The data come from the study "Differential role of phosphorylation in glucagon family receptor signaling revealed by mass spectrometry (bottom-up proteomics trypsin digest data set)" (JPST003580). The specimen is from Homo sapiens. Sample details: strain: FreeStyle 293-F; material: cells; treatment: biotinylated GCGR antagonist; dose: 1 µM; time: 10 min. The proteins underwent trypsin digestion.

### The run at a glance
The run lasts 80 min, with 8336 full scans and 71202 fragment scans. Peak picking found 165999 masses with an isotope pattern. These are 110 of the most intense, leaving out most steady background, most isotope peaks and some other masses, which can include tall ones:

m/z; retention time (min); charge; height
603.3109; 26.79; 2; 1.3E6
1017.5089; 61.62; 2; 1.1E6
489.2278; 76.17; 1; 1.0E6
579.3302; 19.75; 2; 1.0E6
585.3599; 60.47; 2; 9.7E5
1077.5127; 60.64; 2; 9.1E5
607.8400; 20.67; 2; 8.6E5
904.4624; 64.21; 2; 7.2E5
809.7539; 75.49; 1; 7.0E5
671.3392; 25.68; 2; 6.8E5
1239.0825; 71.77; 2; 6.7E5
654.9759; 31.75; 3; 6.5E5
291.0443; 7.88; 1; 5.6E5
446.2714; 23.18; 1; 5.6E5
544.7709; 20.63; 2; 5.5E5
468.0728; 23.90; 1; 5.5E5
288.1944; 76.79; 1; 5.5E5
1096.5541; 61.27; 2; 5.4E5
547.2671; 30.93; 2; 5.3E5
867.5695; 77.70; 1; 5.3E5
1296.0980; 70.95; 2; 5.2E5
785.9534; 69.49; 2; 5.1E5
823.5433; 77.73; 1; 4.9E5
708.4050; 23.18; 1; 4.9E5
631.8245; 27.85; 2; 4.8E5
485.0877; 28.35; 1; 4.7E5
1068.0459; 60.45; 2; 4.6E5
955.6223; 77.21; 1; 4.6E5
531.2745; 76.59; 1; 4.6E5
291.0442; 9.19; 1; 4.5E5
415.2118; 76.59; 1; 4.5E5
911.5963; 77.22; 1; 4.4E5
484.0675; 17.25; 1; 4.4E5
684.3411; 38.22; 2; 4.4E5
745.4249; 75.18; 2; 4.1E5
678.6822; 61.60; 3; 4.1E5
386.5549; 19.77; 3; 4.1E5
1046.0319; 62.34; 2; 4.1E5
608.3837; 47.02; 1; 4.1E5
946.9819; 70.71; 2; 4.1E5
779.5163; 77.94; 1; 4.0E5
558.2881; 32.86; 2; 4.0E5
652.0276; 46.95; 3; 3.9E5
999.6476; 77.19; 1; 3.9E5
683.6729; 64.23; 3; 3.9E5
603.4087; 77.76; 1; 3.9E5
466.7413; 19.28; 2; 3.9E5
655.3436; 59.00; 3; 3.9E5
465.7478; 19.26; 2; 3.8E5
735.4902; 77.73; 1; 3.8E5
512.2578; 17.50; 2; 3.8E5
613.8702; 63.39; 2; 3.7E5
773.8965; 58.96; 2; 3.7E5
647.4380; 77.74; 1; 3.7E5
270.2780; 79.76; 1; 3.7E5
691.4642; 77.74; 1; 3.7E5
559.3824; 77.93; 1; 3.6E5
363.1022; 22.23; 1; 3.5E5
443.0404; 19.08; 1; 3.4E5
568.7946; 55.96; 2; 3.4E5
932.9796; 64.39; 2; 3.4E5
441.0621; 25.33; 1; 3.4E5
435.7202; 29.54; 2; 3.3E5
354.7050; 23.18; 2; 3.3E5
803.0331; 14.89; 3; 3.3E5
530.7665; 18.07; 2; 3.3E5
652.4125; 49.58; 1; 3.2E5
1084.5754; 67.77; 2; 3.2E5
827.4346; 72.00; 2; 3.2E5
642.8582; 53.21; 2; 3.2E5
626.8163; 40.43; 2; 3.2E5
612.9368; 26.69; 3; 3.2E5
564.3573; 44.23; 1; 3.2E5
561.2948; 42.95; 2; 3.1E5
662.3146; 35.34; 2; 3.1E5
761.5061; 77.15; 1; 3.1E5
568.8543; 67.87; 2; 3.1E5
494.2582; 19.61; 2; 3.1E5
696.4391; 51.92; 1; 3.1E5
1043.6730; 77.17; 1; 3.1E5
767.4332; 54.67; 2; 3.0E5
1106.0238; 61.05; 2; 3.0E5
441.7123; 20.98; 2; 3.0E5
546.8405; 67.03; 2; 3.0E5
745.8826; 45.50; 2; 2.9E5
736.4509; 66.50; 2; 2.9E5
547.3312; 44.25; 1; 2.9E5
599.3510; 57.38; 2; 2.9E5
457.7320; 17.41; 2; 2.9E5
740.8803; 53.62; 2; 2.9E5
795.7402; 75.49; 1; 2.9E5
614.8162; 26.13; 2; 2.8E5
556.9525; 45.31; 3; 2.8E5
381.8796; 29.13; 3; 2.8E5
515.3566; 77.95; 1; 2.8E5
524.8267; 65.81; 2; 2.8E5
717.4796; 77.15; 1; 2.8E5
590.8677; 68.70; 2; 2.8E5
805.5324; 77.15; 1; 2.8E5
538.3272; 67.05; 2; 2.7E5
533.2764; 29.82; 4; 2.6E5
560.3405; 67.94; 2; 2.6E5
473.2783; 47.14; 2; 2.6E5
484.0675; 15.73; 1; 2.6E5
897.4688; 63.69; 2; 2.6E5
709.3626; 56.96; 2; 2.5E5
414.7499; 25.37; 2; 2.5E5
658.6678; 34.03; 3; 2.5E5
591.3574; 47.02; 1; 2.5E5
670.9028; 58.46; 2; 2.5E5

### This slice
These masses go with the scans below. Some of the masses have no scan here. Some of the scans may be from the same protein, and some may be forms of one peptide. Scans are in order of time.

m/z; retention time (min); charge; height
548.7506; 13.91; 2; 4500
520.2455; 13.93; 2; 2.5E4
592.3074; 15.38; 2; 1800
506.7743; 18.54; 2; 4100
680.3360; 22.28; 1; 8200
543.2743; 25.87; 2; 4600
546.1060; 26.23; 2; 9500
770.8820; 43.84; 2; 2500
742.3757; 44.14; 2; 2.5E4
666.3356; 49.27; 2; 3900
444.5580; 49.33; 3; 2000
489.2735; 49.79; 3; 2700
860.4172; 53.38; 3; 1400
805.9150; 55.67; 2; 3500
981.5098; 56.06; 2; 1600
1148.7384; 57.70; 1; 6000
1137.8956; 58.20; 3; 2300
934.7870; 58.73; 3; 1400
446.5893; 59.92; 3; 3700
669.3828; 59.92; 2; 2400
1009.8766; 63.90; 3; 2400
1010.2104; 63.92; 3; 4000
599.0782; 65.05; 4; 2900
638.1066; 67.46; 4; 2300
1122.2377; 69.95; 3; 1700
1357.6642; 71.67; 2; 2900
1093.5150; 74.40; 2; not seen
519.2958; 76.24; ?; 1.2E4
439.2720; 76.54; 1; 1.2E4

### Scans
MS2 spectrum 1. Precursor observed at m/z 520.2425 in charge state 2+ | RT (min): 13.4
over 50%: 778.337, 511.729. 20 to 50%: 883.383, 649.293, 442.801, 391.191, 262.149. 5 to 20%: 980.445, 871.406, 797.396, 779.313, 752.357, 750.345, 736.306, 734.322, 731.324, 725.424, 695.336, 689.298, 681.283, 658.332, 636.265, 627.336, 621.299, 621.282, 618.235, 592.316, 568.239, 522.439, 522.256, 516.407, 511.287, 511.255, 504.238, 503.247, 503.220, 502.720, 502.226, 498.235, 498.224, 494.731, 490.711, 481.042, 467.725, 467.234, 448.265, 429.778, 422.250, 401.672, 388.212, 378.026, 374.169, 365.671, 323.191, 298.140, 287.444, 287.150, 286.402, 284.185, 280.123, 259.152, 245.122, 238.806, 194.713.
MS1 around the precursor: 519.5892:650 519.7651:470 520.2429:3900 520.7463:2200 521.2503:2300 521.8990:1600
Call: RFTDEESR
Certainty: good
Protein: Bcl-2-associated transcription factor 1 (BCLAF1, Q9NYF8)
Fragment matches: [(245.122, "y(2)-NH3"), (262.149, "y(2)"), (287.150, "b(2)-NH3"), (374.169, "y(3)-NH3"), (391.191, "y(3)"), (502.226, "y(4)-H2O"), (503.220, "b(4)-NH3"), (511.729, "precursor-NH3++"), (618.235, "y(5)-NH3"), (621.299, "a(5)"), (649.293, "b(5)"), (736.306, "y(6)"), (778.337, "b(6)"), (883.383, "y(7)")]

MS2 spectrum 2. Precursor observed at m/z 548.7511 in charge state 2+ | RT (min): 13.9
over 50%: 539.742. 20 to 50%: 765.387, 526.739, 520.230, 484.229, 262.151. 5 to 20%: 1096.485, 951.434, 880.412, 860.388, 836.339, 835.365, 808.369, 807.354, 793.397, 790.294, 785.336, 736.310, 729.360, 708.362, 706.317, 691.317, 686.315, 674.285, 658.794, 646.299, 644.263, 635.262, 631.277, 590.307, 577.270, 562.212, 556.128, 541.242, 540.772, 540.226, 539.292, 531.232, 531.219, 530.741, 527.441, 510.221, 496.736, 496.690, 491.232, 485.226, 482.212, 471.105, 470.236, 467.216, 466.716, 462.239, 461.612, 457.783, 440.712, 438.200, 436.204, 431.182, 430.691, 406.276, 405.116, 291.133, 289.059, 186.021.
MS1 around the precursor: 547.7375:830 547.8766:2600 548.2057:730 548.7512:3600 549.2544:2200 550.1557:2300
Call: [+57.0215]-RFTDEESR
Certainty: tentative
Protein: Bcl-2-associated transcription factor 1 (BCLAF1, Q9NYF8), if the peptide is right
Fragment matches: [(262.151, "y(2)"), (462.239, "b(3)"), (520.230, "y(4)"), (539.742, "precursor-H2O++"), (577.270, "b(4)"), (635.262, "y(5)"), (706.317, "b(5)"), (736.310, "y(6)"), (835.365, "b(6)")]

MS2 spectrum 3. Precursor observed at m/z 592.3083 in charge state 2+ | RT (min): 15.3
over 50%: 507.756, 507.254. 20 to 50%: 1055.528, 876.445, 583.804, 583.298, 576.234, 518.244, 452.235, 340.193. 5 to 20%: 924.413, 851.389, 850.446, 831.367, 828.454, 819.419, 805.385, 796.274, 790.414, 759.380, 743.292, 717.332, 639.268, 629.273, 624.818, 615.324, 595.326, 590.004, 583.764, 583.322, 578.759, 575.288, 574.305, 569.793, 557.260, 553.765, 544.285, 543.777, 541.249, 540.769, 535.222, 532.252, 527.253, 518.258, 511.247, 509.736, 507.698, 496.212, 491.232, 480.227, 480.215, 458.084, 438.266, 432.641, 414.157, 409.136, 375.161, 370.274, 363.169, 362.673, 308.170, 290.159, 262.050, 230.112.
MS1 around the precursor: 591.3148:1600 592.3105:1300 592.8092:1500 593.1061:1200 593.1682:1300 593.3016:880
Call: LGHGDNTTQLK
Certainty: firm
Protein: E3 ubiquitin-protein ligase HERC2 (HERC2, O95714)
Fragment matches: [(290.159, "b(3)-H2O"), (308.170, "b(3)"), (480.215, "b(5)"), (507.254, "y(9)++"), (507.756, "y(9)++ isotope"), (527.253, "y(10)-NH3++"), (583.298, "precursor-H2O++"), (583.804, "precursor-H2O++ isotope"), (819.419, "y(7)"), (876.445, "y(8)"), (924.413, "b(9)")]

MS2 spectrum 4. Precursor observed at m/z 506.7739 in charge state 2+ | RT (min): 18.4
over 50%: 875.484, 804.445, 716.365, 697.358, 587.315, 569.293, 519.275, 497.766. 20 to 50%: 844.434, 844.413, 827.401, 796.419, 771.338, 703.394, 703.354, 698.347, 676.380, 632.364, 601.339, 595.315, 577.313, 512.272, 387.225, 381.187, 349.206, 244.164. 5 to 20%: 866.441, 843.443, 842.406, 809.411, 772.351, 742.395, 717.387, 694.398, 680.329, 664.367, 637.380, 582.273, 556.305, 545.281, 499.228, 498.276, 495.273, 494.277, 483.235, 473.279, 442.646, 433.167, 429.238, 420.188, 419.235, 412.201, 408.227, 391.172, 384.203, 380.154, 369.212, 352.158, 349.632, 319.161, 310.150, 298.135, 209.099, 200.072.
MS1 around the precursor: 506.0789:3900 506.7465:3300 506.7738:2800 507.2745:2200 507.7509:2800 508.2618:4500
Call: HATALTVDGK
Certainty: firm
Protein: E3 ubiquitin-protein ligase HERC2 (HERC2, O95714)
Fragment matches: [(310.150, "b(3)"), (319.161, "y(3)"), (381.187, "b(4)"), (387.225, "internal TALT"), (429.238, "y(9)-H2O++"), (494.277, "b(5)"), (497.766, "precursor-H2O++"), (519.275, "y(5)"), (577.313, "b(6)-H2O"), (595.315, "b(6)"), (632.364, "y(6)"), (676.380, "b(7)-H2O"), (694.398, "b(7)"), (703.394, "y(7)"), (804.445, "y(8)"), (809.411, "b(8)"), (866.441, "b(9)"), (875.484, "y(9)")]

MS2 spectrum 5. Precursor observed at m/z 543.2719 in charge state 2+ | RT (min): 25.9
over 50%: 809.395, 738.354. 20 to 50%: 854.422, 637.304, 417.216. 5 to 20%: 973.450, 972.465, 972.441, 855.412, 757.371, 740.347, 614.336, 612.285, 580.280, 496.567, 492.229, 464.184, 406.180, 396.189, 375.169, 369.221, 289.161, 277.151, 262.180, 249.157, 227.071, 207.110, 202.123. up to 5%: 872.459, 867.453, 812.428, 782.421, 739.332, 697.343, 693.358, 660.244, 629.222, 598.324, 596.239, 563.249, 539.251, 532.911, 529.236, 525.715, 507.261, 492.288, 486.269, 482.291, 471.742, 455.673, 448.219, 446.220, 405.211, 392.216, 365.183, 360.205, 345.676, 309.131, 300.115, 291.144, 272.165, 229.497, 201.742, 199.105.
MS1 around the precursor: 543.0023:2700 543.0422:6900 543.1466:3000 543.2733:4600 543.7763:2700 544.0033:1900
Call: LYATGYGAGGR
Certainty: firm
Protein: E3 ubiquitin-protein ligase HERC2 (HERC2, O95714)
Fragment matches: [(249.157, "a(2)"), (277.151, "b(2)"), (289.161, "y(3)"), (360.205, "y(4)"), (396.189, "y(9)-H2O++"), (417.216, "y(5)"), (563.249, "y(6)-NH3"), (580.280, "y(6)"), (637.304, "y(7)"), (738.354, "y(8)"), (809.395, "y(9)"), (972.465, "y(10)")]

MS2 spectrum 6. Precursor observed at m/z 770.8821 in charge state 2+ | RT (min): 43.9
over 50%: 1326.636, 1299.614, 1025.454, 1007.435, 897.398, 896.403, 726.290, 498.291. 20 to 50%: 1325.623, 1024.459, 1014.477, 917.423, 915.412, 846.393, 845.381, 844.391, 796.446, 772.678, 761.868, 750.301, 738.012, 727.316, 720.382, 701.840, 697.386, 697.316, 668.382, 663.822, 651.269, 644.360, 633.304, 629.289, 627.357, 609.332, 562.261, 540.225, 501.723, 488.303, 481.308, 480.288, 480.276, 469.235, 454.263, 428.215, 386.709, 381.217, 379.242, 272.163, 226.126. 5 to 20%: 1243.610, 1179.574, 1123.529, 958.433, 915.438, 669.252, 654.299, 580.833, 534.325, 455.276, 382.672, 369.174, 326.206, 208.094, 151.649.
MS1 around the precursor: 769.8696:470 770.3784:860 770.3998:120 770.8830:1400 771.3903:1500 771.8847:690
Call: LQGEVVAFD[+57.0215]YQSK
Certainty: fair
Protein: Protein LSM12 (LSM12, Q3MHD2), if the peptide is right
Fragment matches: [(428.215, "b(4)"), (609.332, "b(6)-NH3"), (697.316, "y(5)"), (697.386, "b(7)"), (761.868, "precursor-H2O++"), (844.391, "y(6)"), (897.398, "y(7)-H2O"), (915.412, "y(7)"), (1014.477, "y(8)"), (1179.574, "b(10)"), (1299.614, "y(11)")]

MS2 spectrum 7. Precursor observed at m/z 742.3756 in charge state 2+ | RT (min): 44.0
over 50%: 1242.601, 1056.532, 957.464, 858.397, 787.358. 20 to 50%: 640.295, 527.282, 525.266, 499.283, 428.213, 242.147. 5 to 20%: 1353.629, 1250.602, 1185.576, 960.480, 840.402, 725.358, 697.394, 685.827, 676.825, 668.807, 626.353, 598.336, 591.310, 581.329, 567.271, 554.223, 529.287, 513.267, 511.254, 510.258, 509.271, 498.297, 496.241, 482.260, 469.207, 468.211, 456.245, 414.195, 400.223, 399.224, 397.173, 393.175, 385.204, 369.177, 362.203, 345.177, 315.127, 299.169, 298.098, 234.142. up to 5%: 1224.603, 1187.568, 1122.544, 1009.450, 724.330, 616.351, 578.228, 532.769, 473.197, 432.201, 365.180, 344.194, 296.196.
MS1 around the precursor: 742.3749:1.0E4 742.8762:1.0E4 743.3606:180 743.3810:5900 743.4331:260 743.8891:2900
Call: LQGEVVAFDYQSK
Certainty: firm
Protein: Protein LSM12 (LSM12, Q3MHD2)
Fragment matches: [(234.142, "y(2)"), (242.147, "b(2)"), (299.169, "b(3)"), (315.127, "internal QGE"), (344.194, "y(3)-H2O"), (345.177, "y(3)-NH3"), (362.203, "y(3)"), (385.204, "internal GEVV"), (399.224, "internal EVVA"), (414.195, "internal QGEV"), (428.213, "b(4)"), (499.283, "a(5)"), (509.271, "b(5)-H2O"), (510.258, "b(5)-NH3"), (525.266, "y(4)"), (527.282, "b(5)"), (554.223, "internal FDYQ"), (626.353, "b(6)"), (640.295, "y(5)"), (676.825, "y(12)-H2O++"), (685.827, "y(12)++"), (697.394, "b(7)"), (787.358, "y(6)"), (858.397, "y(7)"), (957.464, "y(8)"), (1056.532, "y(9)"), (1122.544, "b(10)"), (1185.576, "y(10)"), (1224.603, "y(11)-H2O"), (1242.601, "y(11)"), (1250.602, "b(11)"), (1353.629, "y(12)-NH3")]

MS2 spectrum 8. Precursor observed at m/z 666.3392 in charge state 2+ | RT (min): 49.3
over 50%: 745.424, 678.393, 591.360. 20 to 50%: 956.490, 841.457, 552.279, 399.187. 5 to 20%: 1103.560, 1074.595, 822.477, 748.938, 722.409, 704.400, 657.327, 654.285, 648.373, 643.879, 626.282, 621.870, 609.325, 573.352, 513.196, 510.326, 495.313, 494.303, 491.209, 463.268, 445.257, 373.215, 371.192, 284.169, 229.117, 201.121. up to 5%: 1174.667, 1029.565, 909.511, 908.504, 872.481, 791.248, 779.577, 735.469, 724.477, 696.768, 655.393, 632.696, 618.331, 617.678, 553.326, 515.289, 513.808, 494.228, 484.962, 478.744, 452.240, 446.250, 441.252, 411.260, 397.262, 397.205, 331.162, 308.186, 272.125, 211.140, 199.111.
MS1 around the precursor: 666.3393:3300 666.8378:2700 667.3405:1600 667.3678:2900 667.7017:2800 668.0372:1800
Call: DLFDYSPPLHK
Certainty: firm
Protein: Bcl-2-associated transcription factor 1 (BCLAF1, Q9NYF8)
Fragment matches: [(201.121, "a(2)"), (229.117, "b(2)"), (284.169, "y(2)"), (397.262, "y(3)"), (445.257, "internal PPLH"), (478.744, "y(8)++"), (491.209, "b(4)"), (494.303, "y(4)"), (513.196, "internal FDYS"), (552.279, "y(9)++"), (591.360, "y(5)"), (626.282, "a(5)"), (654.285, "b(5)"), (657.327, "precursor-H2O++"), (678.393, "y(6)"), (841.457, "y(7)"), (956.490, "y(8)"), (1103.560, "y(9)")]

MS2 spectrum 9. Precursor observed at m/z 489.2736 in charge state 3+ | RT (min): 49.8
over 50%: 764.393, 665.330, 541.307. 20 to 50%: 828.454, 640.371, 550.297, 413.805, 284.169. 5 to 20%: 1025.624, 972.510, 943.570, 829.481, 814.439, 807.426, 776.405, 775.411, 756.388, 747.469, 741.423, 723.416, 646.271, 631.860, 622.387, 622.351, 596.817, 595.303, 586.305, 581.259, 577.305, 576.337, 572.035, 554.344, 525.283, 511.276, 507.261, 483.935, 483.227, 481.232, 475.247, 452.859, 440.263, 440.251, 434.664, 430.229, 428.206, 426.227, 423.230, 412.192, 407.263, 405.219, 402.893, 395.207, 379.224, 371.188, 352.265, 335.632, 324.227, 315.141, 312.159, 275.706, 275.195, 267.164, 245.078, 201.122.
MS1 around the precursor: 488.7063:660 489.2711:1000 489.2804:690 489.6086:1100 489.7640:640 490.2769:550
Call: WQPLLSTVTGVHK
Certainty: firm
Protein: E3 ubiquitin-protein ligase HERC2 (HERC2, O95714) (or a close relative)
Fragment matches: [(284.169, "y(2)"), (315.141, "b(2)"), (324.227, "internal PLL"), (412.192, "b(3)"), (423.230, "y(4)-NH3"), (440.263, "y(4)"), (507.261, "b(4)-H2O"), (525.283, "b(4)"), (541.307, "y(5)"), (576.337, "y(11)++"), (622.351, "y(6)-H2O"), (631.860, "y(12)-NH3++"), (640.371, "y(6)"), (723.416, "y(7)-H2O"), (741.423, "y(7)"), (828.454, "y(8)")]

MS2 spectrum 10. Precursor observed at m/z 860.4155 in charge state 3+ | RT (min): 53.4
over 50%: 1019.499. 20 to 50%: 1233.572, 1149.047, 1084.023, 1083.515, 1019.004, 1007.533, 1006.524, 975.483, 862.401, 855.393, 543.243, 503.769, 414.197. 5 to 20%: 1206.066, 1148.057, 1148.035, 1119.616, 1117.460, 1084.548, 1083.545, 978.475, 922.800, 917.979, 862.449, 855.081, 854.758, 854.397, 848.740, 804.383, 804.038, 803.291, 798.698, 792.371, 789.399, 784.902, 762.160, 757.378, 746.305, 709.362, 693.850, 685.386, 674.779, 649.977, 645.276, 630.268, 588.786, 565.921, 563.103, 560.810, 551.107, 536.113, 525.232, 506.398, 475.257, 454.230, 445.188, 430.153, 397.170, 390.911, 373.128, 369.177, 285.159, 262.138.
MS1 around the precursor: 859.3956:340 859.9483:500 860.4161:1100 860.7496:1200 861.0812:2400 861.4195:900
Call: IGNEESDLEEAC[+57.0215]ILPHSPINVDK
Certainty: firm
Protein: E3 ubiquitin-protein ligase HERC2 (HERC2, O95714) (or a close relative)
Fragment matches: [(262.138, "y(2)"), (285.159, "b(3)"), (397.170, "b(4)-NH3"), (414.197, "b(4)"), (430.153, "internal GNEE"), (475.257, "y(4)"), (503.769, "y(9)++"), (525.232, "b(5)-H2O"), (543.243, "b(5)"), (630.268, "b(6)"), (685.386, "y(6)"), (854.397, "precursor-H2O+++"), (917.979, "y(16)++"), (975.483, "y(17)++"), (1006.524, "y(9)"), (1019.004, "y(18)++"), (1019.499, "y(18)++ isotope"), (1083.515, "y(19)++"), (1084.023, "y(19)++ isotope"), (1119.616, "y(10)"), (1148.035, "y(20)++"), (1233.572, "y(22)++")]

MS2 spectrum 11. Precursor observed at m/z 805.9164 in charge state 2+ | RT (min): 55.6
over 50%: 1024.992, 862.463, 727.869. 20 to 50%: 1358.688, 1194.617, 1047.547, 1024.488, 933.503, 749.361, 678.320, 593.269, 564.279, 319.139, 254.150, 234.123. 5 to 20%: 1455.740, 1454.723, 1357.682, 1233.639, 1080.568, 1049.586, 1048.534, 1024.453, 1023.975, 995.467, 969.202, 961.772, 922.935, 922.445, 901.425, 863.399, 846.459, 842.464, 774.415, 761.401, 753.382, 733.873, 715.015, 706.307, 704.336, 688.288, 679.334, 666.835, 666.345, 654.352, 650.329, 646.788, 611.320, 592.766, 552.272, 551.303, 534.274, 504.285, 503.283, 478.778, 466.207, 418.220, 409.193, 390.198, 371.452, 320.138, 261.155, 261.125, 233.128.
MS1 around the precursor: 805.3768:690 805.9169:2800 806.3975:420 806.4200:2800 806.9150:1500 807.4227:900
Call: [+57.0215]-VPYFNAPVYLENK
Certainty: good
Protein: H/ACA ribonucleoprotein complex subunit 1 (GAR1, Q9NY12)
Fragment matches: [(233.128, "internal PY-CO"), (254.150, "b(2)"), (261.125, "internal PY"), (261.155, "y(2)"), (390.198, "y(3)"), (503.283, "y(4)"), (564.279, "b(4)"), (593.269, "internal PYFNA"), (650.329, "a(5)"), (666.345, "y(5)"), (678.320, "b(5)"), (679.334, "y(11)++"), (727.869, "y(12)++"), (749.361, "b(6)"), (862.463, "y(7)"), (933.503, "y(8)"), (1047.547, "y(9)"), (1194.617, "y(10)"), (1357.682, "y(11)"), (1454.723, "y(12)")]

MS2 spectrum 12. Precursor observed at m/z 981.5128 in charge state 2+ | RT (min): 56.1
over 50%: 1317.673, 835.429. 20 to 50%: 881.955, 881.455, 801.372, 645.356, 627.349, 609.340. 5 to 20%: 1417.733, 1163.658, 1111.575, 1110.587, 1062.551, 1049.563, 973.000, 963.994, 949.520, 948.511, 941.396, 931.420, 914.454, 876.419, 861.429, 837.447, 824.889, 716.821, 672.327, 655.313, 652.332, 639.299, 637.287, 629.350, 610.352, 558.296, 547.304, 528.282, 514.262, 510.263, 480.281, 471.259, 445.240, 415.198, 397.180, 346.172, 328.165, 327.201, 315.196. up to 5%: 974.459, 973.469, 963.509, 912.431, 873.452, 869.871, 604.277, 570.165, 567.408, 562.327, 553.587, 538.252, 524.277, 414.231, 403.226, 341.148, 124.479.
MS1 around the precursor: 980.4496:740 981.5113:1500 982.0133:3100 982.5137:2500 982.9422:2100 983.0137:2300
Call: SLPFTVPSASGQDIQLSSK
Certainty: fair
Protein: E3 ubiquitin-protein ligase HERC2 (HERC2, O95714), if the peptide is right
Fragment matches: [(445.240, "b(4)"), (528.282, "b(5)-H2O"), (558.296, "y(11)-H2O++"), (562.327, "y(5)"), (627.349, "b(6)-H2O"), (645.356, "b(6)"), (881.455, "y(17)++"), (881.955, "y(17)++ isotope"), (973.000, "precursor-NH3++"), (1062.551, "y(10)"), (1317.673, "y(13)")]

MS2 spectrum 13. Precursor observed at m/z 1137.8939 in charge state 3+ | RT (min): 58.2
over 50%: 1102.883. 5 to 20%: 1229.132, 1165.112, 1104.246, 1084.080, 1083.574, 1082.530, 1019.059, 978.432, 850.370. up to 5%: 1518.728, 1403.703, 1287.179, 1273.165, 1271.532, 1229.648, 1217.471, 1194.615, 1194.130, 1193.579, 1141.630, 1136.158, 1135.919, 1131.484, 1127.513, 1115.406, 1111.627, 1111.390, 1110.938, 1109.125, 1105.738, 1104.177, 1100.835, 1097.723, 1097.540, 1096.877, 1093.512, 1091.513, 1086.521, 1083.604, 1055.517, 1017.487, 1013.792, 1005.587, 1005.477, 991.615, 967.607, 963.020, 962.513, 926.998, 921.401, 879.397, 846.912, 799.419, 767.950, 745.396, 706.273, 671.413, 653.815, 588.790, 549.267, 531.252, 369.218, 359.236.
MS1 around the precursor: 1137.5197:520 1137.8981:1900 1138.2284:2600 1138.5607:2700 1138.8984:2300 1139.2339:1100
Call: [+57.0215]-VLGAHILGPGAGEMVNEAALALEYGASC[+57.0215]EDIAR
Certainty: speculative
Close rivals: VLGAH[+57.0215]ILGPGAGEMVNEAALALEYGASC[+57.0215]EDIAR (speculative)
Same sequence; the site is what is uncertain.
Protein: Dihydrolipoyl dehydrogenase, mitochondrial (DLD, P09622), if the peptide is right
Fragment matches (best match): [(359.236, "y(3)"), (850.370, "y(7)"), (921.401, "y(8)"), (978.432, "y(9)"), (1017.487, "y(19)-H2O++"), (1229.648, "b(13)")]

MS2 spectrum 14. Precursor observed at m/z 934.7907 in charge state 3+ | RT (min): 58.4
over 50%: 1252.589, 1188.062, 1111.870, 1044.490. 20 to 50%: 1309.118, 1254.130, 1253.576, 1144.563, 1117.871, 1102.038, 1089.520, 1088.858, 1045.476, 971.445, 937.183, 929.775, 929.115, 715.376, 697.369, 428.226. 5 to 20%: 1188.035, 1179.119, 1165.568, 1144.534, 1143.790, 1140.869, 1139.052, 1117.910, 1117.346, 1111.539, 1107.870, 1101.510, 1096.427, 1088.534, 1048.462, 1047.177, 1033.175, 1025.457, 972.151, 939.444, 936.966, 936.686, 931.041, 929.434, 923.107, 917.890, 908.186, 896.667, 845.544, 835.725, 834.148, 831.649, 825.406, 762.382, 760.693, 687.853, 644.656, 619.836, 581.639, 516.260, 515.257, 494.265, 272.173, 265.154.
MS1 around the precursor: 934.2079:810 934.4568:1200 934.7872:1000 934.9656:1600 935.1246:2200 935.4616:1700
Call: WLQSSIFSGGLQTSQIHYSYNEEK
Certainty: tentative
Protein: E3 ubiquitin-protein ligase HERC2 (HERC2, O95714) (or a close relative), if the peptide is right
Fragment matches: [(272.173, "a(2)"), (428.226, "b(3)"), (515.257, "b(4)"), (697.369, "b(6)-H2O"), (715.376, "b(6)"), (929.115, "precursor-NH3+++"), (1044.490, "y(18)++"), (1144.534, "y(20)++"), (1188.062, "y(21)++")]

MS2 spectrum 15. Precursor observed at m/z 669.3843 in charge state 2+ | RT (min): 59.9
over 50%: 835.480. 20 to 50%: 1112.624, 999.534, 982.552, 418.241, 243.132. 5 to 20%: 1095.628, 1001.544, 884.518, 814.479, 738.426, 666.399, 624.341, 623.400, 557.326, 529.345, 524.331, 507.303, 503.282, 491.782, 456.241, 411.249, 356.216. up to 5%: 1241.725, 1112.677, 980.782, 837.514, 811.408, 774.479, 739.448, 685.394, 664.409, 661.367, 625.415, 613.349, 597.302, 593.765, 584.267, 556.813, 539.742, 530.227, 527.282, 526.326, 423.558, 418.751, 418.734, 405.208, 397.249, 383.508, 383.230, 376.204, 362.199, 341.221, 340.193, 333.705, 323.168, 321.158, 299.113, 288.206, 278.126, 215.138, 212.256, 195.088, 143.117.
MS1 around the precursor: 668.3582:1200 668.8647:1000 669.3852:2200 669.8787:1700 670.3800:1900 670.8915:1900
Call: LEIFPDVLVHR
Certainty: firm
Protein: E3 ubiquitin-protein ligase HERC2 (HERC2, O95714)
Fragment matches: [(215.138, "a(2)"), (243.132, "b(2)"), (356.216, "b(3)"), (411.249, "y(3)"), (418.241, "y(7)++"), (491.782, "y(8)++"), (503.282, "b(4)"), (507.303, "y(4)-NH3"), (524.331, "y(4)"), (623.400, "y(5)"), (661.367, "internal PDVLVH"), (738.426, "y(6)"), (835.480, "y(7)"), (982.552, "y(8)"), (1095.628, "y(9)")]

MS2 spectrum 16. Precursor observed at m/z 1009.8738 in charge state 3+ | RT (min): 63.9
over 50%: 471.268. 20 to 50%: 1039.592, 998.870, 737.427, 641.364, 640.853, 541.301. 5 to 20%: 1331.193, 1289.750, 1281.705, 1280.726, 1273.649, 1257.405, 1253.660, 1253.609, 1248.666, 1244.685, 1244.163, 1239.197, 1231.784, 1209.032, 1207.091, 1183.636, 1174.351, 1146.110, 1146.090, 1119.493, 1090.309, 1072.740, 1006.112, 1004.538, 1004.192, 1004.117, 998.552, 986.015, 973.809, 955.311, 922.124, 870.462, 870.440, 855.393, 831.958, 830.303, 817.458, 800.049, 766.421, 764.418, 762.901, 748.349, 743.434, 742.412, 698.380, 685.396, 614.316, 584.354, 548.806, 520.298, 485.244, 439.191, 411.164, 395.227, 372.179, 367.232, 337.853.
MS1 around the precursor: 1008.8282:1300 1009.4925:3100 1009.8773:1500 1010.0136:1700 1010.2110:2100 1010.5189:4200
Call: ELGIQPVPLQTITNENPSGPSLGTIPQAR
Certainty: good
Protein: E3 ubiquitin-protein ligase HERC2 (HERC2, O95714)
Fragment matches: [(395.227, "b(4)-H2O"), (471.268, "y(4)"), (520.298, "y(10)++"), (541.301, "b(5)"), (548.806, "y(11)++"), (584.354, "y(5)"), (640.853, "y(13)++"), (685.396, "y(6)"), (737.427, "b(7)"), (742.412, "y(7)"), (817.458, "b(8)-NH3"), (1004.192, "precursor-NH3+++"), (1039.592, "y(10)"), (1146.110, "y(22)++"), (1183.636, "y(12)"), (1244.163, "y(24)++"), (1289.750, "b(12)")]

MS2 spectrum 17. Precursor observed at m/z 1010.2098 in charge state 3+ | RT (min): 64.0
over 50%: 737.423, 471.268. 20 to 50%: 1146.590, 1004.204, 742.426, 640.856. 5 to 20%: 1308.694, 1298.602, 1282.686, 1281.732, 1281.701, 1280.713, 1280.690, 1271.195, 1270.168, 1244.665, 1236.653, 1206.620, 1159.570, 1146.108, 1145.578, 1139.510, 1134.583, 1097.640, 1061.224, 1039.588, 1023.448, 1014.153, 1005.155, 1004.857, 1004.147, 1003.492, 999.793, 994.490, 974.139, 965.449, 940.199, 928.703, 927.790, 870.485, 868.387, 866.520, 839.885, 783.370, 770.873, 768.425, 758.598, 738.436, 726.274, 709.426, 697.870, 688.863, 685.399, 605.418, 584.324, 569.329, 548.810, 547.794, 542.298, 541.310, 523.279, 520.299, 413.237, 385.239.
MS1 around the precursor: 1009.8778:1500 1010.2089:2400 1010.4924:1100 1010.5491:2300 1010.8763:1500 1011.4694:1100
Call: ELGIQPVPLQTITNENPSGPSLGTIPQAR via the M+1 peak
Certainty: fair
Close rivals: ELGIQPVPLQTITN[+0.9840]ENPSGPSLGTIPQAR (speculative)
Protein: E3 ubiquitin-protein ligase HERC2 (HERC2, O95714), if the peptide is right
Fragment matches (best match): [(413.237, "b(4)"), (471.268, "y(4)"), (520.299, "y(10)++"), (523.279, "b(5)-H2O"), (548.810, "y(11)++"), (569.329, "internal PSLGTI"), (640.856, "y(13)++"), (685.399, "y(6)"), (688.863, "y(14)-H2O++"), (697.870, "y(14)++"), (709.426, "a(7)"), (737.423, "b(7)"), (742.426, "y(7)"), (1004.204, "precursor-NH3+++"), (1039.588, "y(10)"), (1146.108, "y(22)++"), (1280.690, "y(13)"), (1281.701, "y(13) isotope")]

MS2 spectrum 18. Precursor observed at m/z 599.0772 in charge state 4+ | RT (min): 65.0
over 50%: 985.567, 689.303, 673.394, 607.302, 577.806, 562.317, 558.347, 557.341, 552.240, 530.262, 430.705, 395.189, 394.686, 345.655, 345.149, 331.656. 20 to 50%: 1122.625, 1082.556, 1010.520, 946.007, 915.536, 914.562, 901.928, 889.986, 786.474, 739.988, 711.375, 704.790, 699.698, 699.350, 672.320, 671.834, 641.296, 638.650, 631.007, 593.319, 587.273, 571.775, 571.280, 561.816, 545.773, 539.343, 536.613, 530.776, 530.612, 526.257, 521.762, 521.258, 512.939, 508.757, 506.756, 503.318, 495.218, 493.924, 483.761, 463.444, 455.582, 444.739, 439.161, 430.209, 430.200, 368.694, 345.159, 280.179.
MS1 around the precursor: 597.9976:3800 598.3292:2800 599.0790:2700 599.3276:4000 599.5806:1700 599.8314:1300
Call: HEDLGHVALSLVHAGALGIEQVK
Certainty: firm
Protein: E3 ubiquitin-protein ligase HERC2 (HERC2, O95714) (or a close relative)
Fragment matches: [(345.159, "b(6)++"), (394.686, "b(7)++"), (430.209, "b(8)++"), (493.924, "b(14)+++"), (495.218, "b(4)"), (512.939, "b(15)+++"), (521.258, "b(10)-H2O++"), (521.762, "b(10)-H2O++ isotope"), (530.262, "b(10)++"), (536.613, "b(16)+++"), (552.240, "b(5)"), (561.816, "y(11)++"), (577.806, "b(11)-H2O++"), (593.319, "b(18)+++"), (631.007, "b(19)+++"), (673.394, "y(6)"), (689.303, "b(6)"), (786.474, "y(7)"), (946.007, "b(19)++"), (985.567, "y(10)"), (1010.520, "b(20)++"), (1122.625, "y(11)")]

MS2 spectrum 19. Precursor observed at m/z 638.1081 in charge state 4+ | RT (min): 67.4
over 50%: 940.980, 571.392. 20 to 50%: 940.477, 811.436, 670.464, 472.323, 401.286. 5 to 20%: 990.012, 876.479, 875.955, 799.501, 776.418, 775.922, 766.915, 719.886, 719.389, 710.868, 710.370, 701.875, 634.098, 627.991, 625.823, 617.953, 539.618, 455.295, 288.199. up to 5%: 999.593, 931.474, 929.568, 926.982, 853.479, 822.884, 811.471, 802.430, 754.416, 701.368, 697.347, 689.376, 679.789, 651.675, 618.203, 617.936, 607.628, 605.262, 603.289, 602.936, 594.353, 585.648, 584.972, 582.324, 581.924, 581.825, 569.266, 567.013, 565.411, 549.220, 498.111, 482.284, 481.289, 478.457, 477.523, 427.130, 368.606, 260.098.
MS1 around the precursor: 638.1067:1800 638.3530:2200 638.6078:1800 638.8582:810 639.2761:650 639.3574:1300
Call: VRPQASLTATHSSTLAEEVVALLR
Certainty: firm
Protein: E3 ubiquitin-protein ligase HERC2 (HERC2, O95714)
Fragment matches: [(288.199, "y(2)"), (401.286, "y(3)"), (455.295, "y(4)-NH3"), (472.323, "y(4)"), (481.289, "b(4)"), (571.392, "y(5)"), (581.825, "b(11)++"), (582.324, "b(11)++ isotope"), (670.464, "y(6)"), (710.370, "b(14)-H2O++"), (710.868, "b(14)-NH3++"), (754.416, "y(14)-NH3++"), (766.915, "b(15)-H2O++"), (775.922, "b(15)++"), (799.501, "y(7)"), (802.430, "b(16)-H2O++"), (811.436, "b(16)++"), (853.479, "b(8)"), (875.955, "b(17)++"), (931.474, "b(18)-H2O++"), (940.477, "b(18)++"), (940.980, "b(18)++ isotope"), (990.012, "b(19)++"), (999.593, "y(9)")]

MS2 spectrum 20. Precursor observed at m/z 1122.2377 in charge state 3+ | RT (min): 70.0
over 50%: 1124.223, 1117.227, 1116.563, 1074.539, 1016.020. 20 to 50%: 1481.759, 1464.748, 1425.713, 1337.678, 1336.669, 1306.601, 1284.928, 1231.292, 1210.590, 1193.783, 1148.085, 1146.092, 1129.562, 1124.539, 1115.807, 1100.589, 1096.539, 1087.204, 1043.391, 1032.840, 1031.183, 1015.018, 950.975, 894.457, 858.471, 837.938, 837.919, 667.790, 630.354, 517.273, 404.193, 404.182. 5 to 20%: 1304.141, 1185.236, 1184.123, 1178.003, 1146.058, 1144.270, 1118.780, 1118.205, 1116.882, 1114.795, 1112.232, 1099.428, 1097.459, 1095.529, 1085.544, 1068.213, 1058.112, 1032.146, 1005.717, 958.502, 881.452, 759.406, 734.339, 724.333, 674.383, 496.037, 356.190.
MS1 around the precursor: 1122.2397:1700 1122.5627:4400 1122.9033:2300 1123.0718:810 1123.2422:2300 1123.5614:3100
Call: C[+57.0215]PSSSGKPN[-17.0265]HADILLINLQYVSEVEIINDR
Certainty: speculative
Protein: Protein LSM12 (LSM12, Q3MHD2), if the peptide is right
Fragment matches: [(404.193, "y(3)"), (517.273, "y(4)"), (630.354, "y(5)"), (667.790, "b(13)++"), (724.333, "b(14)++"), (759.406, "y(6)"), (837.919, "y(14)-NH3++"), (858.471, "y(7)"), (894.457, "b(17)++"), (950.975, "b(18)++"), (1015.018, "b(19)++"), (1074.539, "y(9)"), (1096.539, "b(20)++"), (1116.563, "precursor-NH3+++"), (1146.092, "b(21)++"), (1336.669, "y(11)"), (1337.678, "y(11) isotope"), (1464.748, "y(12)")]

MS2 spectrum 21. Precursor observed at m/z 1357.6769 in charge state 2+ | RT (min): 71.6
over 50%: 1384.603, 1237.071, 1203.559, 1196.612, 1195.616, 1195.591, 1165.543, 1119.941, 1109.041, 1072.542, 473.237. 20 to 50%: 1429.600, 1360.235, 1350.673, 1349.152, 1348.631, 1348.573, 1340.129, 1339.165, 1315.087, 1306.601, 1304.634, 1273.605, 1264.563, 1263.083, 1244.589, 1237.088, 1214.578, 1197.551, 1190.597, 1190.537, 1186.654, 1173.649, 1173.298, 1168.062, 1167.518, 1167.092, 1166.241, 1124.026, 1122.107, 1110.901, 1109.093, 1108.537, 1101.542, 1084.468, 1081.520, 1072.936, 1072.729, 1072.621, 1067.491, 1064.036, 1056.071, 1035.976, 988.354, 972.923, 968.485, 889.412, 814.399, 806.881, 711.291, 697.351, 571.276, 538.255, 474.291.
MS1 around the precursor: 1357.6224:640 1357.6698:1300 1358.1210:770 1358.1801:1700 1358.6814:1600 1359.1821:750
Call: GVDLDAPGSINGVPLLEVDLDSFEDK
Certainty: tentative
Close rivals: MERAVEPWGPDLHRPEEREPQR (speculative)
The evidence is split between these peptides.
Protein: Pre-mRNA 3'-end-processing factor FIP1 (FIP1L1, Q6UN15), if the peptide is right
Fragment matches (best match): [(538.255, "y(4)"), (571.276, "b(6)"), (1064.036, "y(20)-NH3++"), (1067.491, "y(9)"), (1072.542, "y(20)++"), (1195.591, "b(13)"), (1349.152, "precursor-NH3++")]

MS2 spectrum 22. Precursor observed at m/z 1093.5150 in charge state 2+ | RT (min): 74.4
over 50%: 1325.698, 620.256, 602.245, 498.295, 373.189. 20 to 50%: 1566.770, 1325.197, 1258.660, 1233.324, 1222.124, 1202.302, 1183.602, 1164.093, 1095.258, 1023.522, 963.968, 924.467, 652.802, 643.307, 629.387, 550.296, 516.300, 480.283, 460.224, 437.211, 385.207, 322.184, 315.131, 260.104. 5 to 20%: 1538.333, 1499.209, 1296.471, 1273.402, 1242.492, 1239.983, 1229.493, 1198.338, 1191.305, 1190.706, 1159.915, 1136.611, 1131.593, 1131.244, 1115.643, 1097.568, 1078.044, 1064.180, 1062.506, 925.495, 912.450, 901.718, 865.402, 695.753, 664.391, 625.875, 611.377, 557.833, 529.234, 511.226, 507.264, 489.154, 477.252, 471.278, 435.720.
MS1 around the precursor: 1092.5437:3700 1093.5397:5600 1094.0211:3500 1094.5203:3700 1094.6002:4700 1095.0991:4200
Call: C[+57.0215]VLSC[+57.0215]PSMDLVTC[+57.0215]LLDFR
Certainty: firm
Protein: E3 ubiquitin-protein ligase HERC2 (HERC2, O95714)
Fragment matches: [(260.104, "b(2)"), (322.184, "y(2)"), (373.189, "b(3)"), (437.211, "y(3)"), (460.224, "b(4)"), (550.296, "y(4)"), (602.245, "b(5)-H2O"), (620.256, "b(5)"), (643.307, "internal PSMDLV"), (924.467, "y(7)"), (963.968, "y(16)++"), (1023.522, "y(8)"), (1136.611, "y(9)"), (1566.770, "y(13)")]

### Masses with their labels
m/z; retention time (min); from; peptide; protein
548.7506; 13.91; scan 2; [+57.0215]-RFTDEESR (only a guess); BCLAF1, if the peptide is right
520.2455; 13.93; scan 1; RFTDEESR; BCLAF1
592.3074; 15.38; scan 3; LGHGDNTTQLK; HERC2
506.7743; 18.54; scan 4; HATALTVDGK; HERC2
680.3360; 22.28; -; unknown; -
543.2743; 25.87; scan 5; LYATGYGAGGR; HERC2
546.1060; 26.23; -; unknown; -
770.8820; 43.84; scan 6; LQGEVVAFD[+57.0215]YQSK (uncertain); LSM12, if the peptide is right
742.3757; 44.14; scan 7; LQGEVVAFDYQSK; LSM12
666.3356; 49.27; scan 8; DLFDYSPPLHK; BCLAF1
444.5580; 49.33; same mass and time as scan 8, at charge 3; DLFDYSPPLHK; BCLAF1
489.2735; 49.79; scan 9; WQPLLSTVTGVHK; HERC2 (or a close relative)
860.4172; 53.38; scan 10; IGNEESDLEEAC[+57.0215]ILPHSPINVDK; HERC2 (or a close relative)
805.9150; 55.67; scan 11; [+57.0215]-VPYFNAPVYLENK; GAR1
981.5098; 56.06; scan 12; SLPFTVPSASGQDIQLSSK (uncertain); HERC2, if the peptide is right
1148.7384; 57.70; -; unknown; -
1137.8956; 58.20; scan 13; [+57.0215]-VLGAHILGPGAGEMVNEAALALEYGASC[+57.0215]EDIAR (only a guess); DLD, if the peptide is right
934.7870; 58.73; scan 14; WLQSSIFSGGLQTSQIHYSYNEEK (uncertain); HERC2 (or a close relative), if the peptide is right
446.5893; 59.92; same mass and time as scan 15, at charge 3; LEIFPDVLVHR; HERC2
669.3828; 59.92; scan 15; LEIFPDVLVHR; HERC2
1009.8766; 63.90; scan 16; ELGIQPVPLQTITNENPSGPSLGTIPQAR; HERC2
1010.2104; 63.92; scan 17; ELGIQPVPLQTITNENPSGPSLGTIPQAR via the M+1 peak (uncertain); HERC2, if the peptide is right
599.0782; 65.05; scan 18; HEDLGHVALSLVHAGALGIEQVK; HERC2 (or a close relative)
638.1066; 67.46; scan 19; VRPQASLTATHSSTLAEEVVALLR; HERC2
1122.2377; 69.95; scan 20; C[+57.0215]PSSSGKPN[-17.0265]HADILLINLQYVSEVEIINDR (only a guess); LSM12, if the peptide is right
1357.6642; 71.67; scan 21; GVDLDAPGSINGVPLLEVDLDSFEDK (only a guess); FIP1L1, if the peptide is right
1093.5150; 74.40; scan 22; C[+57.0215]VLSC[+57.0215]PSMDLVTC[+57.0215]LLDFR; HERC2
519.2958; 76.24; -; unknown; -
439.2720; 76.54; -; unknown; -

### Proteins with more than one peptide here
- Scans 1 and 8: 2 peptides of Bcl-2-associated transcription factor 1 (BCLAF1, Q9NYF8). These scans cover residues 339-346 and 507-517 of its 920 residues. Scan 2 may belong here too.
- Scans 3, 4, 5, 9, 10, 15, 16, 18, 19 and 22: 10 peptides of E3 ubiquitin-protein ligase HERC2 (HERC2, O95714). These scans cover residues 1447-1469, 1572-1594, 1606-1618, 1756-1784, 2128-2151, 2822-2832, 3058-3067, 3131-3141, 3723-3740 and 4006-4016 of its 4834 residues. 3 of the peptides could also come from a close relative. Scans 12, 14 and 17 may belong here too.